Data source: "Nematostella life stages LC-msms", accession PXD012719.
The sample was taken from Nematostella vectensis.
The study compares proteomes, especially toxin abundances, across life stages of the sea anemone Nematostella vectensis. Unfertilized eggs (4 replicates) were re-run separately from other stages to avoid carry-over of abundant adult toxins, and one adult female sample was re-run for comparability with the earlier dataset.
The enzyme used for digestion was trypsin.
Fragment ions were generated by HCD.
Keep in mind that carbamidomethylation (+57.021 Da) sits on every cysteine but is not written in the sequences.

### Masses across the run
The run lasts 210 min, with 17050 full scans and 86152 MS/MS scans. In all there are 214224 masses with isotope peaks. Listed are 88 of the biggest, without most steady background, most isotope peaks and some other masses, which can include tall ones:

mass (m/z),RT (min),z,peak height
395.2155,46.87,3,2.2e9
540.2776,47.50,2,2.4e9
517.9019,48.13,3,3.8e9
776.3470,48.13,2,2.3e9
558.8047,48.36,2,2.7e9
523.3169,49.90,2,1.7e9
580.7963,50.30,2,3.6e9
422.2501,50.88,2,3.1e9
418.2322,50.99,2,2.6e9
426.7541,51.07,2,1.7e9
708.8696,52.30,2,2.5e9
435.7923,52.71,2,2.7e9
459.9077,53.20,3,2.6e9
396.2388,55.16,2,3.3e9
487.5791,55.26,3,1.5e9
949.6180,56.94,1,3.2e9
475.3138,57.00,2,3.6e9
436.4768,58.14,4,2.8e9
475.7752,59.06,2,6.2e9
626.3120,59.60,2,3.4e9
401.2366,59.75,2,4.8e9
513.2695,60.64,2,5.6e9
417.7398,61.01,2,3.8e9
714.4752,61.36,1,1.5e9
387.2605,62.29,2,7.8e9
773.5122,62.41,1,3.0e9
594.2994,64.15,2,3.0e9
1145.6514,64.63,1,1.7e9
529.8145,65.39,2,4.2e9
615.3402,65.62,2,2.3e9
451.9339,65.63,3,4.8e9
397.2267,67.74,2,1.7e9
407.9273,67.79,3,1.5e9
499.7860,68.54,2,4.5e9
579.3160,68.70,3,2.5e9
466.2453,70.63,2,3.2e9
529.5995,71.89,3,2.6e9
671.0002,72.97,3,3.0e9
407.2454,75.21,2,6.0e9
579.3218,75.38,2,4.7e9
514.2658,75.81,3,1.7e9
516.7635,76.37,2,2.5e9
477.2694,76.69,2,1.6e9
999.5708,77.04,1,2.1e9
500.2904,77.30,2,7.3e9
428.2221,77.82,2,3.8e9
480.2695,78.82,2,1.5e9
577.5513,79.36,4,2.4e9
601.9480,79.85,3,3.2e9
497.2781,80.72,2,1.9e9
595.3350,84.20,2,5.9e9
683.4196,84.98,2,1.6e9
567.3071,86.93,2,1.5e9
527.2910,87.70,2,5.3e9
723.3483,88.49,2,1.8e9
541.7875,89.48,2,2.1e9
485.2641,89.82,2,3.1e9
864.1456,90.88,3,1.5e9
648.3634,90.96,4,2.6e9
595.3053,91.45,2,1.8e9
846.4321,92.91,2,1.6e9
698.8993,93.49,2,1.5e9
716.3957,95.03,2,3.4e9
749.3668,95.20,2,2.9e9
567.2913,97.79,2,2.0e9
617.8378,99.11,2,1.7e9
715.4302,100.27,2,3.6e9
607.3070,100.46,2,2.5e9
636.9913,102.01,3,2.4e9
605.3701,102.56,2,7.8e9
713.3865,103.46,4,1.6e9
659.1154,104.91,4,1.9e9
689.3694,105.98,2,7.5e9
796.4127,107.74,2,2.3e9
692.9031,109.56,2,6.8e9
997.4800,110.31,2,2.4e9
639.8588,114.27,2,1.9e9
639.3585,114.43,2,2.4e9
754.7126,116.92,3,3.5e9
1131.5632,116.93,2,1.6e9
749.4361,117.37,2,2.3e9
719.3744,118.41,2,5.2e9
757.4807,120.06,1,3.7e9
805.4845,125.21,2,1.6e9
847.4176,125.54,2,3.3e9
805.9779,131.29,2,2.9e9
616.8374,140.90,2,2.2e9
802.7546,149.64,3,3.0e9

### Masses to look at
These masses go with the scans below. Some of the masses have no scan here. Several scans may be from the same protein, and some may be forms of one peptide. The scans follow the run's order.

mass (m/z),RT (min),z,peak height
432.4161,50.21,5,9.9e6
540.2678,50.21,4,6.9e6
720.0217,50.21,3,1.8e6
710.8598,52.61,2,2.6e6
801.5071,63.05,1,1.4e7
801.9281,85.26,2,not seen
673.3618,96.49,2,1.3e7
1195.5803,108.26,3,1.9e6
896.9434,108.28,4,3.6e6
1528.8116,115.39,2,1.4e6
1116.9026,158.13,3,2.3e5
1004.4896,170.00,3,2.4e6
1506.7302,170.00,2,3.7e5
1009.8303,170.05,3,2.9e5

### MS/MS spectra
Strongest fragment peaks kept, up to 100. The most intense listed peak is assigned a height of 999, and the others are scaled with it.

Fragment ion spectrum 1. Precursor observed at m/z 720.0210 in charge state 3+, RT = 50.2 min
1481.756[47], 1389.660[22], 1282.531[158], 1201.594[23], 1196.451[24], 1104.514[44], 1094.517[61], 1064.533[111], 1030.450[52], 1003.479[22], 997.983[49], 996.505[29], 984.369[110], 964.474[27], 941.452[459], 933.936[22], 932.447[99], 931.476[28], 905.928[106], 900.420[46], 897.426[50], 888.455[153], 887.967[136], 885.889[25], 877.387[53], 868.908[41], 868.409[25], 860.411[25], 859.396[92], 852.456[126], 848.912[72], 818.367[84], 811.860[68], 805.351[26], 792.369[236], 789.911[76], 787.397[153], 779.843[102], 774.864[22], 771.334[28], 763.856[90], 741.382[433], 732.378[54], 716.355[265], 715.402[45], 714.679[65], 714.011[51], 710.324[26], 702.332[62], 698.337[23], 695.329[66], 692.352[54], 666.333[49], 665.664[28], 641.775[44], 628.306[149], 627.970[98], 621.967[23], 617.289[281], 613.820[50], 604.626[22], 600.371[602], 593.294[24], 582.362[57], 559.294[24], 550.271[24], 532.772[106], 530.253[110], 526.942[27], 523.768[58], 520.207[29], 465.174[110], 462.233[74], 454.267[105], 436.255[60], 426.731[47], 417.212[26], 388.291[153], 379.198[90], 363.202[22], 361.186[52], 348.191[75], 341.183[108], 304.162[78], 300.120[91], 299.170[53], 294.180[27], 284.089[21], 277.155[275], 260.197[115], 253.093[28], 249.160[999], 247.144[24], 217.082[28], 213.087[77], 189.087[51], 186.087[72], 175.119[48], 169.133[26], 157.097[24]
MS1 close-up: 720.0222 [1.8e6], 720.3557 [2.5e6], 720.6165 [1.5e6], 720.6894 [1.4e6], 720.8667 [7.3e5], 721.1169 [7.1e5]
Best hit: YIANLGHGMHPDHDPDKLK
Confidence: 99%
Lower-ranked matches: none close
Source protein: Uroporphyrinogen decarboxylase (NEMVEDRAFT_v1g190553, A7SJQ0)
Annotation: 249.16 a2, 600.37 y5, 941.45 y17(2+), 277.16 b2, 792.37 y14(2+), 388.29 y3, 628.31 y17(3+) iso1, 852.46 y7, 260.20 y2, 1064.53 y9, 465.17 int(PDHD), 341.18 int(PDK), 905.93 y16(2+), 532.77 y9(2+), 454.27 int(PDKL), 779.84 b14(2+), 932.45 y17-H2O(2+), 627.97 y17(3+), 763.86 y13(2+), 213.09 int(PD), 348.19 b3, 462.23 b4, 848.91 y15(2+), 186.09 int(AN), 695.33 y12(2+), 1094.52 b10, 523.77 y9-H2O(2+), 582.36 y5-H2O, 299.17 int(IAN), 714.01 prec-H2O(3+), 897.43 y16-NH3(2+), 997.98 y18(2+), 426.73 y7(2+), 715.40 y6, 253.09 int(DH), 665.66 y18(3+), 771.33 b14-NH3(2+), 885.89 b16(2+), 1201.59 y10, 1389.66 y12

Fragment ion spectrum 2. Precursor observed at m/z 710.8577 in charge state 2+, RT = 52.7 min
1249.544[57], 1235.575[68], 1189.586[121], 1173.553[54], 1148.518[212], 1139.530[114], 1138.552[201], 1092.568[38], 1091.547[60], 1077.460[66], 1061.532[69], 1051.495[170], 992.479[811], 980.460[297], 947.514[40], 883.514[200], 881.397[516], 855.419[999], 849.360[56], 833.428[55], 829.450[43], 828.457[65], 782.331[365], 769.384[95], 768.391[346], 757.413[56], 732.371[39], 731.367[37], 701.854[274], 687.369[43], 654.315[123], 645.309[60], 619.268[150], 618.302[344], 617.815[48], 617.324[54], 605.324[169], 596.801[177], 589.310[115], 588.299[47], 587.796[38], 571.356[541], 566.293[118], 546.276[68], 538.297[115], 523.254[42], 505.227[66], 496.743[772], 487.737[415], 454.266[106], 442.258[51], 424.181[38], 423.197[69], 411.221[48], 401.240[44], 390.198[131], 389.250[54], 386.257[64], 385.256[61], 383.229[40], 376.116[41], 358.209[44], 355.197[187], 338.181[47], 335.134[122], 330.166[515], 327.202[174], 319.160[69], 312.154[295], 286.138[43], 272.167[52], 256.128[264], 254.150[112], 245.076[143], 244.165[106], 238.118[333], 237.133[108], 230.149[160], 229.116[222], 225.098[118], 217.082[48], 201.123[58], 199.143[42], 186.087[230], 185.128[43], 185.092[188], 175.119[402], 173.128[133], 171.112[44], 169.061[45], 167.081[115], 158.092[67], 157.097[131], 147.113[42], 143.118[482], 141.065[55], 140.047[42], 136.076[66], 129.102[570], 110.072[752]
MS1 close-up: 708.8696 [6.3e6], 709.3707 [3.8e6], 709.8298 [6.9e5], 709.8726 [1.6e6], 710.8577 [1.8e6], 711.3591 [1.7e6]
Best hit: IDTVHSYSETIR
Confidence: 99%
Lower-ranked matches: none close
Source protein: Uroporphyrinogen decarboxylase (NEMVEDRAFT_v1g190553, A7SJQ0)
Annotation: 855.42 y7, 992.48 y8, 496.74 y8(2+), 110.07 imm(H), 330.17 b3, 487.74 y8-H2O(2+), 175.12 y1, 768.39 y6, 312.15 b3-H2O, 701.85 prec-H2O(2+), 229.12 b2, 596.80 y10(2+), 605.32 y5, 654.32 y11(2+), 225.10 int(HS), 566.29 b5, 538.30 a5, 237.13 int(VH), 546.28 y9(2+), 158.09 y1-NH3, 136.08 imm(Y), 1091.55 y9, 645.31 y11-H2O(2+), 201.12 a2, 389.25 y3, 411.22 b4-H2O, 217.08 int(DT), 338.18 int(TVH), 588.30 y5-NH3, 587.80 y10-H2O(2+)

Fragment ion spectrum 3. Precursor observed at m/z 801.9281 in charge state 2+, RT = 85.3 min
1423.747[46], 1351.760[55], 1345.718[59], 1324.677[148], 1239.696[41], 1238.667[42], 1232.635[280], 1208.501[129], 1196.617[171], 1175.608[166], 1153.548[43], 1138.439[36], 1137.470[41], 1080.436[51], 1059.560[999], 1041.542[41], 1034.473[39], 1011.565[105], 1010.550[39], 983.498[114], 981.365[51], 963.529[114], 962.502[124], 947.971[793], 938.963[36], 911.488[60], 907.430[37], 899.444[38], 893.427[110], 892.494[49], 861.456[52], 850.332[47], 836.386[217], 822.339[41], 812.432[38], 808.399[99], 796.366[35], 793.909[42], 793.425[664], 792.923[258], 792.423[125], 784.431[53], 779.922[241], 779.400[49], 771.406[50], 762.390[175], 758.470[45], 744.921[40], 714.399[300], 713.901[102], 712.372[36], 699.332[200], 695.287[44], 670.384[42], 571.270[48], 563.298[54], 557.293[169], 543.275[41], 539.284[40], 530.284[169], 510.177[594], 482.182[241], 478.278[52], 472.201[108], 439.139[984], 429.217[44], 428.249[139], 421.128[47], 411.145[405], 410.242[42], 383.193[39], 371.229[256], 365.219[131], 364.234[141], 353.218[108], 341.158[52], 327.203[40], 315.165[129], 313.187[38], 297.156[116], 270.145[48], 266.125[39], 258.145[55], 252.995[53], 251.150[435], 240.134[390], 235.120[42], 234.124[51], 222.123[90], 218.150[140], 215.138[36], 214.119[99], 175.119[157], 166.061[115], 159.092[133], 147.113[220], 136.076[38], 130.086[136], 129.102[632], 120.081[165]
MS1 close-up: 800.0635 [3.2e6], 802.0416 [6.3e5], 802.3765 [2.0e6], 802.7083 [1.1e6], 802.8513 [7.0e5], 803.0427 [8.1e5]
Best hit: EKLGPDAVPMTVFAK
Confidence: 99%
Lower-ranked matches: none close
Source protein: Uroporphyrinogen decarboxylase (NEMVEDRAFT_v1g190553, A7SJQ0)
Annotation: 793.43 y7, 129.10 y1-H2O, 240.13 b2-H2O, 1232.64 y12, 792.92 prec-H2O(2+), 371.23 b3, 147.11 y1, 1175.61 y11, 120.08 imm(F), 218.15 y2, 428.25 b4, 130.09 y1-NH3, 365.22 y3, 792.42 b8-H2O, 963.53 y9, 353.22 b3-H2O, 1345.72 y13, 258.15 b2, 892.49 y8, 429.22 int(VPMT), 410.24 b4-H2O, 383.19 int(LGPD)

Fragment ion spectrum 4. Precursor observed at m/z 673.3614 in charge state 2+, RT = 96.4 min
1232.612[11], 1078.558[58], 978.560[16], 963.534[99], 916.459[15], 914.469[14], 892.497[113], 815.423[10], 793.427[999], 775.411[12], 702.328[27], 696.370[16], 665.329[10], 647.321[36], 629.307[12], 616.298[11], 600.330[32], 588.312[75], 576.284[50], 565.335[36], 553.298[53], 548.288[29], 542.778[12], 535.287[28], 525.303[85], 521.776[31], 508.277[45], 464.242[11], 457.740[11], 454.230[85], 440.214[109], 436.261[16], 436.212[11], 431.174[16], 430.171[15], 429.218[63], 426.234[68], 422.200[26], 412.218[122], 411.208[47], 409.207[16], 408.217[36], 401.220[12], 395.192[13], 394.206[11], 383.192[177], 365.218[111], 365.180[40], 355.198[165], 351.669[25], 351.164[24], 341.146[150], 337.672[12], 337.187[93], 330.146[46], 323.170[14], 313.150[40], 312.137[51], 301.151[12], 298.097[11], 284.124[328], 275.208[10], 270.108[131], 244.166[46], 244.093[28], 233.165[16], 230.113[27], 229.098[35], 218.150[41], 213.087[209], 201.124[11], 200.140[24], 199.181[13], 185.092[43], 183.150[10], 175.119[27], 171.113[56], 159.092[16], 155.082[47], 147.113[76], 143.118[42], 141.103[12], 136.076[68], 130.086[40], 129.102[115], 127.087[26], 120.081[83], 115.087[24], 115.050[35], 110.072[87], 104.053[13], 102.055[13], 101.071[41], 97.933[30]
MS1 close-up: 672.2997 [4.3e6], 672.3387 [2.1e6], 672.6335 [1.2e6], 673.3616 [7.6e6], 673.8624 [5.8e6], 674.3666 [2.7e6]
Against scan 3, the neutral mass is about 257.13 Da lighter. The peaks in common include that scan's y1, y2, y3, y7, y8 and y9. Shifted by that mass: scan 3's b4 to 171.11 (b2 here).
Best hit: LGPDAVPMTVFAK
Confidence: 99%
Lower-ranked matches: none close
Source protein: Uroporphyrinogen decarboxylase (NEMVEDRAFT_v1g190553, A7SJQ0)
Annotation: 793.43 y7, 284.12 int(PDA), 213.09 int(PD), 383.19 b4, 355.20 a4, 341.15 int(GPDA), 270.11 int(GPD), 129.10 y1-H2O, 892.50 y8, 365.22 y3, 963.53 y9, 454.23 b5, 525.30 a6, 120.08 imm(F), 147.11 y1, 588.31 y11(2+), 426.23 a5, 429.22 int(VPMT), 1078.56 y10, 171.11 b2, 553.30 b6, 312.14 int(PMT-H2O), 576.28 int(PMTVF), 155.08 int(GP), 330.15 int(PMT), 185.09 int(PD-CO), 143.12 a2, 218.15 y2, 365.18 b4-H2O, 130.09 y1-NH3, 647.32 int(PMTVFA), 565.34 y5, 535.29 b6-H2O, 127.09 int(GP-CO), 200.14 y2-H2O, 696.37 y6, 104.05 imm(M), 775.41 y7-H2O, 201.12 y2-NH3

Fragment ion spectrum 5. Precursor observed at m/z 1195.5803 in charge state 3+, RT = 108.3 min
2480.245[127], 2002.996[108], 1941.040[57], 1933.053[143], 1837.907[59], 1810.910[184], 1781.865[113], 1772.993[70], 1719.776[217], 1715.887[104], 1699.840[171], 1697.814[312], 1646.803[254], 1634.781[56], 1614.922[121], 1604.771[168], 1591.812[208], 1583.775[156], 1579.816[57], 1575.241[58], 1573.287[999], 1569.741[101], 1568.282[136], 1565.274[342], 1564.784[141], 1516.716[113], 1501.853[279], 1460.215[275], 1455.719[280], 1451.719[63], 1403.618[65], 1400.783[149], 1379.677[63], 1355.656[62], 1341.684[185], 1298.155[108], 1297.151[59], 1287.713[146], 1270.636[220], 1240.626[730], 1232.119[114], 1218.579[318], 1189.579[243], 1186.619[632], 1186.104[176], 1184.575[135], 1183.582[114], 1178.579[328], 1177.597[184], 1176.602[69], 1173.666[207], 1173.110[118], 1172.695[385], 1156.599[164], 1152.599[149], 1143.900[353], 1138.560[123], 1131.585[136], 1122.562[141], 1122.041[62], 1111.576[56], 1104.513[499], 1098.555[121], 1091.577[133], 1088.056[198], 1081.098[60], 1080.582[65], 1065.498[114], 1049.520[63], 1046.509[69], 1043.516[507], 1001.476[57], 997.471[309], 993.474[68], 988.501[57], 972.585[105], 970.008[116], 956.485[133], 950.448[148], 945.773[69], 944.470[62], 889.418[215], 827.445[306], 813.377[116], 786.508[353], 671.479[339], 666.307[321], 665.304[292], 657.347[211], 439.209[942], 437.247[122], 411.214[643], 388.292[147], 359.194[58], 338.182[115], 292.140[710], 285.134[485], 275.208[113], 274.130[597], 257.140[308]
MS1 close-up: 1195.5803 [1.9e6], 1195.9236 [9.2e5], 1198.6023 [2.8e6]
Best hit: GPHFPEPLNDPSDIEKLNQNANISEGLGYVYR with an M+1 precursor
Confidence: 99%
Lower-ranked matches: none close
Source protein: Uroporphyrinogen decarboxylase (NEMVEDRAFT_v1g190553, A7SJQ0)
Annotation: 1573.29 y28(2+), 439.21 b4, 1240.63 y22(2+), 292.14 b3, 411.21 a4, 274.13 b3-H2O, 1043.52 y9, 1104.51 b10, 285.13 int(HF), 1143.90 y30(3+), 1565.27 b29-H2O(2+), 666.31 int(PEPLND), 1697.81 y15, 257.14 int(HF-CO), 827.45 y7, 665.30 b6, 1455.72 y13, 1460.22 y26(2+), 1646.80 y29(2+), 1189.58 prec-NH3(3+), 1270.64 y11, 657.35 y5, 1341.68 y12, 1810.91 y16, 1156.60 y10, 1583.78 y14, 1564.78 y28-NH3(2+), 956.49 y8, 2480.25 y22, 437.25 y3, 970.01 y17(2+), 338.18 y2, 1232.12 y22-NH3(2+), 1183.58 y21-NH3(2+), 1516.72 b14, 1298.16 y23(2+), 1403.62 b13, 1451.72 y26-NH3(2+), 1122.04 b20(2+)

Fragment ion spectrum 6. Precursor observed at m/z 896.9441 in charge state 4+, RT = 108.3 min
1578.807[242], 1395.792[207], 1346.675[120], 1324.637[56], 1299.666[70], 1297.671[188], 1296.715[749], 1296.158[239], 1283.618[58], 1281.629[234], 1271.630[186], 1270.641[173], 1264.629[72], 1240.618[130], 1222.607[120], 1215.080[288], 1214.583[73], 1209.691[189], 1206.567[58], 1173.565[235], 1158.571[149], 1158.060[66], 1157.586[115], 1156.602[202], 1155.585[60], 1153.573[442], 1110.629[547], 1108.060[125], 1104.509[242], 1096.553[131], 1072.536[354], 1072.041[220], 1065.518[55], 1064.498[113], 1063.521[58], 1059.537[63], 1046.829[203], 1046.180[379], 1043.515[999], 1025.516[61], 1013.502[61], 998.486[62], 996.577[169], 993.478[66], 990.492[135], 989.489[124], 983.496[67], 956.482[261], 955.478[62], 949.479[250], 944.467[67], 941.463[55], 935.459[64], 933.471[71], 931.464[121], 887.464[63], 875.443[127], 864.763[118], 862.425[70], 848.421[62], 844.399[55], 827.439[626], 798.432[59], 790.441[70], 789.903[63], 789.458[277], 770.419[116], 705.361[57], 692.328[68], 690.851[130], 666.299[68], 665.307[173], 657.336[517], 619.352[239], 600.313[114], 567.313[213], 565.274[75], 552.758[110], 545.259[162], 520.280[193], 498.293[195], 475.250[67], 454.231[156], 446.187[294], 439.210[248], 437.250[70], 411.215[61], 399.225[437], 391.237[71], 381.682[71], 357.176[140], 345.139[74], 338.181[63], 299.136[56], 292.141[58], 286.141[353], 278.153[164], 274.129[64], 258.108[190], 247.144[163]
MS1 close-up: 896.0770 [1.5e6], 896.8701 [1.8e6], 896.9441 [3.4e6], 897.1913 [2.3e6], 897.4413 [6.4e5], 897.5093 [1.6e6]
Best hit: GPHFPEPLNDPSDIEKLNQNANISEGLGYVYR with an M+1 precursor
Confidence: 85%
Lower-ranked matches: GPHFPEPLNDPSDIEKLN[Deamidated]QNANISEGLGYVYR (10%)
Deamidation and a 13C precursor both add about 1 Da.
Source protein: Uroporphyrinogen decarboxylase (NEMVEDRAFT_v1g190553, A7SJQ0)
Annotation (first sequence): 1043.52 y9, 827.44 y7, 657.34 y5, 1215.08 b22(2+) iso1, 956.48 y8, 439.21 b4, 1104.51 b10, 1156.60 y10, 1270.64 y11, 665.31 b6, 454.23 int(EPLN), 357.18 int(EGLG), 990.49 b9 iso1, 1240.62 y22(2+), 875.44 b8, 989.49 b9, 770.42 y6, 600.31 y4, 552.76 b10(2+), 1214.58 b22(2+), 381.68 b7(2+), 437.25 y3, 935.46 b17-NH3(2+), 274.13 b3-H2O, 338.18 y2, 411.22 a4, 292.14 b3, 941.46 y25(3+)

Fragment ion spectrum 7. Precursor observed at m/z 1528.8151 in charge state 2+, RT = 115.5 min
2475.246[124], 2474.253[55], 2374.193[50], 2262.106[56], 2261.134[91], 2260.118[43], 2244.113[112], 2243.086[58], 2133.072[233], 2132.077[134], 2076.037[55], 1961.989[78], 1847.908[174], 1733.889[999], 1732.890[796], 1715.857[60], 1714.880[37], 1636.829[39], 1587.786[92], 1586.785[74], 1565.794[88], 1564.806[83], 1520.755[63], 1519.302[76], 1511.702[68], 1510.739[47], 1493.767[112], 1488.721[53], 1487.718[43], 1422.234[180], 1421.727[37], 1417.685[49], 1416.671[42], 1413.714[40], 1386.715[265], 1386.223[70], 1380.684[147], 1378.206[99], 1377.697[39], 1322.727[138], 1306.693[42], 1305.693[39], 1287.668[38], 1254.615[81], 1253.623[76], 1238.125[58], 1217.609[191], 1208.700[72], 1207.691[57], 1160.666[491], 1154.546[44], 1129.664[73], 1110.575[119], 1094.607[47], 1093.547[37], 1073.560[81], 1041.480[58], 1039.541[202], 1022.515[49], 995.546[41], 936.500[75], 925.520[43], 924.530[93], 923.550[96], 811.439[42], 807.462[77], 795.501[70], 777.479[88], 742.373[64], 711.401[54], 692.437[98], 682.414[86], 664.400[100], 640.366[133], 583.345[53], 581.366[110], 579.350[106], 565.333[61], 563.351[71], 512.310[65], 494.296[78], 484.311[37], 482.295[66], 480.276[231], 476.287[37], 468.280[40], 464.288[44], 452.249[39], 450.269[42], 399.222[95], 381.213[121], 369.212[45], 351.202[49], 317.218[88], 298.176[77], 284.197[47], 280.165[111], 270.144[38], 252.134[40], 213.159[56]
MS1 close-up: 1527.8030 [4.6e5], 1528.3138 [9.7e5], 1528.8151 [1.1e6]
Best hit: IVAPTVTLQGNLDPAALYGSHEDIVYAVK with an M+2 precursor
Confidence: 80%
Lower-ranked matches: IVAPTVTLQGN[Deamidated]LDPAALYGSHEDIVYAVK with an M+1 precursor (15%)
Deamidation and a 13C precursor both add about 1 Da.
Source protein: Uroporphyrinogen decarboxylase (NEMVEDRAFT_v1g190553, A7SJQ0)
Annotation (first sequence): 1733.89 y16 iso1, 1732.89 y16, 1386.72 y26(2+) iso1, 2133.07 y20 iso1, 480.28 y4, 1217.61 y11, 1422.23 y27(2+) iso1, 1847.91 y17, 1380.68 y12, 1322.73 b13, 2132.08 y20, 640.37 int(PTVTLQ), 2475.25 y23 iso1, 1493.77 y13, 280.17 int(PTV-H2O), 581.37 b6, 579.35 y5, 664.40 b7-H2O, 1378.21 y26-NH3(2+) iso1, 692.44 y6, 923.55 b9, 399.22 int(PTVT), 2261.13 y21 iso1, 317.22 y3, 777.48 b8-H2O, 682.41 b7, 1564.81 y14, 1073.56 y9, 298.18 int(PTV), 807.46 y7, 1519.30 prec-NH3(2+), 936.50 y8, 1208.70 b12 iso1, 563.35 b6-H2O, 795.50 b8, 1386.22 y26(2+), 482.30 b5, 512.31 int(PTVTL), 1715.86 y16-NH3, 2243.09 y21-NH3, 1207.69 b12, 213.16 b2, 2474.25 y23, 284.20 b3, 1094.61 b11, 369.21 int(VAPT), 464.29 b5-H2O, 2260.12 y21, 1306.69 b13-NH3 iso1, 252.13 int(APT-H2O), 1377.70 y26-NH3(2+), 1305.69 b13-NH3, 270.14 int(APT), 1714.88 y16-H2O, 1421.73 y27(2+)

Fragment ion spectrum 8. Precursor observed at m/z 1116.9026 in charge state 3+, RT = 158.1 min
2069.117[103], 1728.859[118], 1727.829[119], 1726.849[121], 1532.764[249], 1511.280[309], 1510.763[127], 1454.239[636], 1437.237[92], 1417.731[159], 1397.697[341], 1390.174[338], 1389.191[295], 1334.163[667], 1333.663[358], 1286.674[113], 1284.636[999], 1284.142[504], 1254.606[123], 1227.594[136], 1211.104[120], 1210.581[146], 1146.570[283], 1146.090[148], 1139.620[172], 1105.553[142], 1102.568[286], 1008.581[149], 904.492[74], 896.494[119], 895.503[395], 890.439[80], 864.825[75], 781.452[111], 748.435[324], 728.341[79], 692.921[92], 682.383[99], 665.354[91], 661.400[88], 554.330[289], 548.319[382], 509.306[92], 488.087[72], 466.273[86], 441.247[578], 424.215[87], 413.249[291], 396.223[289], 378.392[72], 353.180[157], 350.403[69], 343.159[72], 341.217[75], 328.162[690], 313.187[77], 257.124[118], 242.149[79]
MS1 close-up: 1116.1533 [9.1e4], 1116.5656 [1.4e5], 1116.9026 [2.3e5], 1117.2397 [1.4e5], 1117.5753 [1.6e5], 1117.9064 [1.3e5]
Best hit: AGAQILQVFESHGGLLGHDMFMLFSLPYLR with an M+1 precursor
Confidence: 99%
Lower-ranked matches: none close
Source protein: Uroporphyrinogen decarboxylase (NEMVEDRAFT_v1g190553, A7SJQ0)
Annotation: 1284.64 y22(2+) iso1, 328.16 b4, 1334.16 y23(2+) iso1, 1454.24 y25(2+), 441.25 b5, 1284.14 y22(2+), 895.50 y7, 548.32 y4, 1333.66 y23(2+), 1397.70 y24(2+), 748.44 y6, 1389.19 y24-NH3(2+), 413.25 a5, 554.33 b6, 1102.57 y19(2+), 1532.76 y12, 1139.62 y9, 1417.73 y11, 1008.58 y8, 1146.09 y20(2+), 1210.58 y21(2+), 1510.76 y26(2+), 1726.85 y14, 257.12 int(GAQ), 1286.67 y10, 781.45 b8, 682.38 b7, 665.35 b7-NH3, 661.40 y5, 424.22 b5-NH3, 242.15 int(QI), 313.19 int(AQI), 341.22 int(LQV)

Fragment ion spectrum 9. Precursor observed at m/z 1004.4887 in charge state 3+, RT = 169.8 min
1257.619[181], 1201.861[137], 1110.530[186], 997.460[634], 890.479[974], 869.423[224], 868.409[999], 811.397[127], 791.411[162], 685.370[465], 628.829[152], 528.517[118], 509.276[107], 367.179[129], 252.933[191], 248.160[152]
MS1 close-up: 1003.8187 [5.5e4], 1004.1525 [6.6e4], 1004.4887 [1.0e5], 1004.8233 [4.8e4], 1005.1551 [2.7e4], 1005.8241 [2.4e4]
Best hit: VPLFGFTGAPWTLMSYMIEGGGSTNFTK with an M+2 precursor
Confidence: 90%
Lower-ranked matches: none close
Source protein: Uroporphyrinogen decarboxylase (NEMVEDRAFT_v1g190553, A7SJQ0)
Annotation: 868.41 y9, 890.48 b9, 997.46 y10, 1110.53 y11, 248.16 y2, 811.40 y8, 509.28 y4

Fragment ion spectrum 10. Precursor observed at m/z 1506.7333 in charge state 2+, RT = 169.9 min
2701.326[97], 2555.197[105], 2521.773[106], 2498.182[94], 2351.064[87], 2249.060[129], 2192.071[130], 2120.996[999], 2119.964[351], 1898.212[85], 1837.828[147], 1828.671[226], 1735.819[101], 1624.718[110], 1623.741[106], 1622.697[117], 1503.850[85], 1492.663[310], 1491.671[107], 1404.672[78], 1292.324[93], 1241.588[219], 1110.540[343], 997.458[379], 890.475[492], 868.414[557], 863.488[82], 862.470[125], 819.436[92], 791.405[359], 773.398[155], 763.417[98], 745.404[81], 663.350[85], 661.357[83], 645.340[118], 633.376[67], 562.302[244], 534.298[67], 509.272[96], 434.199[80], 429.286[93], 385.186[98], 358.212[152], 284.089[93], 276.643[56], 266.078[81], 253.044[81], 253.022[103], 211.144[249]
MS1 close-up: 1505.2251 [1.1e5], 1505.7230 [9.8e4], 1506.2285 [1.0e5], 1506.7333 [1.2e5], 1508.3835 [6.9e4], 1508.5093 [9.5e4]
Best hit: VPLFGFTGAPWTLMSYMIEGGGSTNFTK with an M+3 precursor
Confidence: 90%
Lower-ranked matches: none close
Source protein: Uroporphyrinogen decarboxylase (NEMVEDRAFT_v1g190553, A7SJQ0)
Annotation: 868.41 y9, 890.48 b9, 997.46 y10, 2119.96 y19, 1110.54 y11, 1492.66 y14 iso1, 562.30 int(PLFGF), 1241.59 y12, 358.21 int(PLF), 1622.70 y15, 1491.67 y14, 1735.82 y16, 385.19 int(PWT), 509.27 y4, 819.44 b8, 663.35 int(PLFGFT)

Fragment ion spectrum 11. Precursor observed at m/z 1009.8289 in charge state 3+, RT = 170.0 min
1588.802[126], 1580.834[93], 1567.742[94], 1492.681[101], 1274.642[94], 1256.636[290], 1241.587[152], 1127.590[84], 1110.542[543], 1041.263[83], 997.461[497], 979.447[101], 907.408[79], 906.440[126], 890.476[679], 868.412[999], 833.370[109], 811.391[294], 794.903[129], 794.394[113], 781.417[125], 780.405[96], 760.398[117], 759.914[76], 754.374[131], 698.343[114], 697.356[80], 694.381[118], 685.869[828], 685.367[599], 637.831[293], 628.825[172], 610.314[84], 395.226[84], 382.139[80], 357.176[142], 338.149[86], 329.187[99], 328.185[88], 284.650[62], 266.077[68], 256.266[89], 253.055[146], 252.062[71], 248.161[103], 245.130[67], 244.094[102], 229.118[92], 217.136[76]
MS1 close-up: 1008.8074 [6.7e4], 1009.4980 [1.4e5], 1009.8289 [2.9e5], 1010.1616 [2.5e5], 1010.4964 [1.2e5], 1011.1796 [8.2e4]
Best hit: VPLFGFTGAPWTLM[Oxidation]SYMIEGGGSTNFTK with an M+2 precursor
Confidence: 85%
Lower-ranked matches: other (15%)
Source protein: Uroporphyrinogen decarboxylase (NEMVEDRAFT_v1g190553, A7SJQ0)
Annotation: 868.41 y9, 890.48 b9, 1110.54 y11, 997.46 y10, 811.39 y8, 1256.64 b12-H2O, 1241.59 y12, 357.18 int(IEGG), 754.37 y7, 248.16 y2, 244.09 int(EGG), 979.45 y10-H2O, 1274.64 b12, 610.31 y5, 395.23 y3, 697.36 y6, 217.14 int(MI-CO), 245.13 int(MI)

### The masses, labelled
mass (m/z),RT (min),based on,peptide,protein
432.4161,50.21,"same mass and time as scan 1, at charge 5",YIANLGHGMHPDHDPDKLK,Uroporphyrinogen decarboxylase (A7SJQ0)
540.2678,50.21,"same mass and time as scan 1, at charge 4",YIANLGHGMHPDHDPDKLK,Uroporphyrinogen decarboxylase (A7SJQ0)
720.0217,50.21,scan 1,YIANLGHGMHPDHDPDKLK,Uroporphyrinogen decarboxylase (A7SJQ0)
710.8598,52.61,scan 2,IDTVHSYSETIR,Uroporphyrinogen decarboxylase (A7SJQ0)
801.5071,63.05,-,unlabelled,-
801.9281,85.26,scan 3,EKLGPDAVPMTVFAK,Uroporphyrinogen decarboxylase (A7SJQ0)
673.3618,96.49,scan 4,LGPDAVPMTVFAK,Uroporphyrinogen decarboxylase (A7SJQ0)
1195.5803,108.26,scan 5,GPHFPEPLNDPSDIEKLNQNANISEGLGYVYR with an M+1 precursor,Uroporphyrinogen decarboxylase (A7SJQ0)
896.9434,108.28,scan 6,GPHFPEPLNDPSDIEKLNQNANISEGLGYVYR with an M+1 precursor,Uroporphyrinogen decarboxylase (A7SJQ0)
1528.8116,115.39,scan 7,IVAPTVTLQGNLDPAALYGSHEDIVYAVK with an M+2 precursor (uncertain),Uroporphyrinogen decarboxylase (A7SJQ0)
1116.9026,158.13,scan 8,AGAQILQVFESHGGLLGHDMFMLFSLPYLR with an M+1 precursor,Uroporphyrinogen decarboxylase (A7SJQ0)
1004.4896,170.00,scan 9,VPLFGFTGAPWTLMSYMIEGGGSTNFTK with an M+2 precursor,Uroporphyrinogen decarboxylase (A7SJQ0)
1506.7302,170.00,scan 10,VPLFGFTGAPWTLMSYMIEGGGSTNFTK with an M+3 precursor,Uroporphyrinogen decarboxylase (A7SJQ0)
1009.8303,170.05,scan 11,VPLFGFTGAPWTLM[Oxidation]SYMIEGGGSTNFTK with an M+2 precursor,Uroporphyrinogen decarboxylase (A7SJQ0)

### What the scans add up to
- Scans 1, 2, 3, 4, 5, 6, 7, 8, 9, 10 and 11: 8 peptides of Uroporphyrinogen decarboxylase (NEMVEDRAFT_v1g190553, A7SJQ0). These scans cover residues 106-137, 150-177, 210-239, 247-261, 291-319, 330-348 and 351-362 of its 371 residues.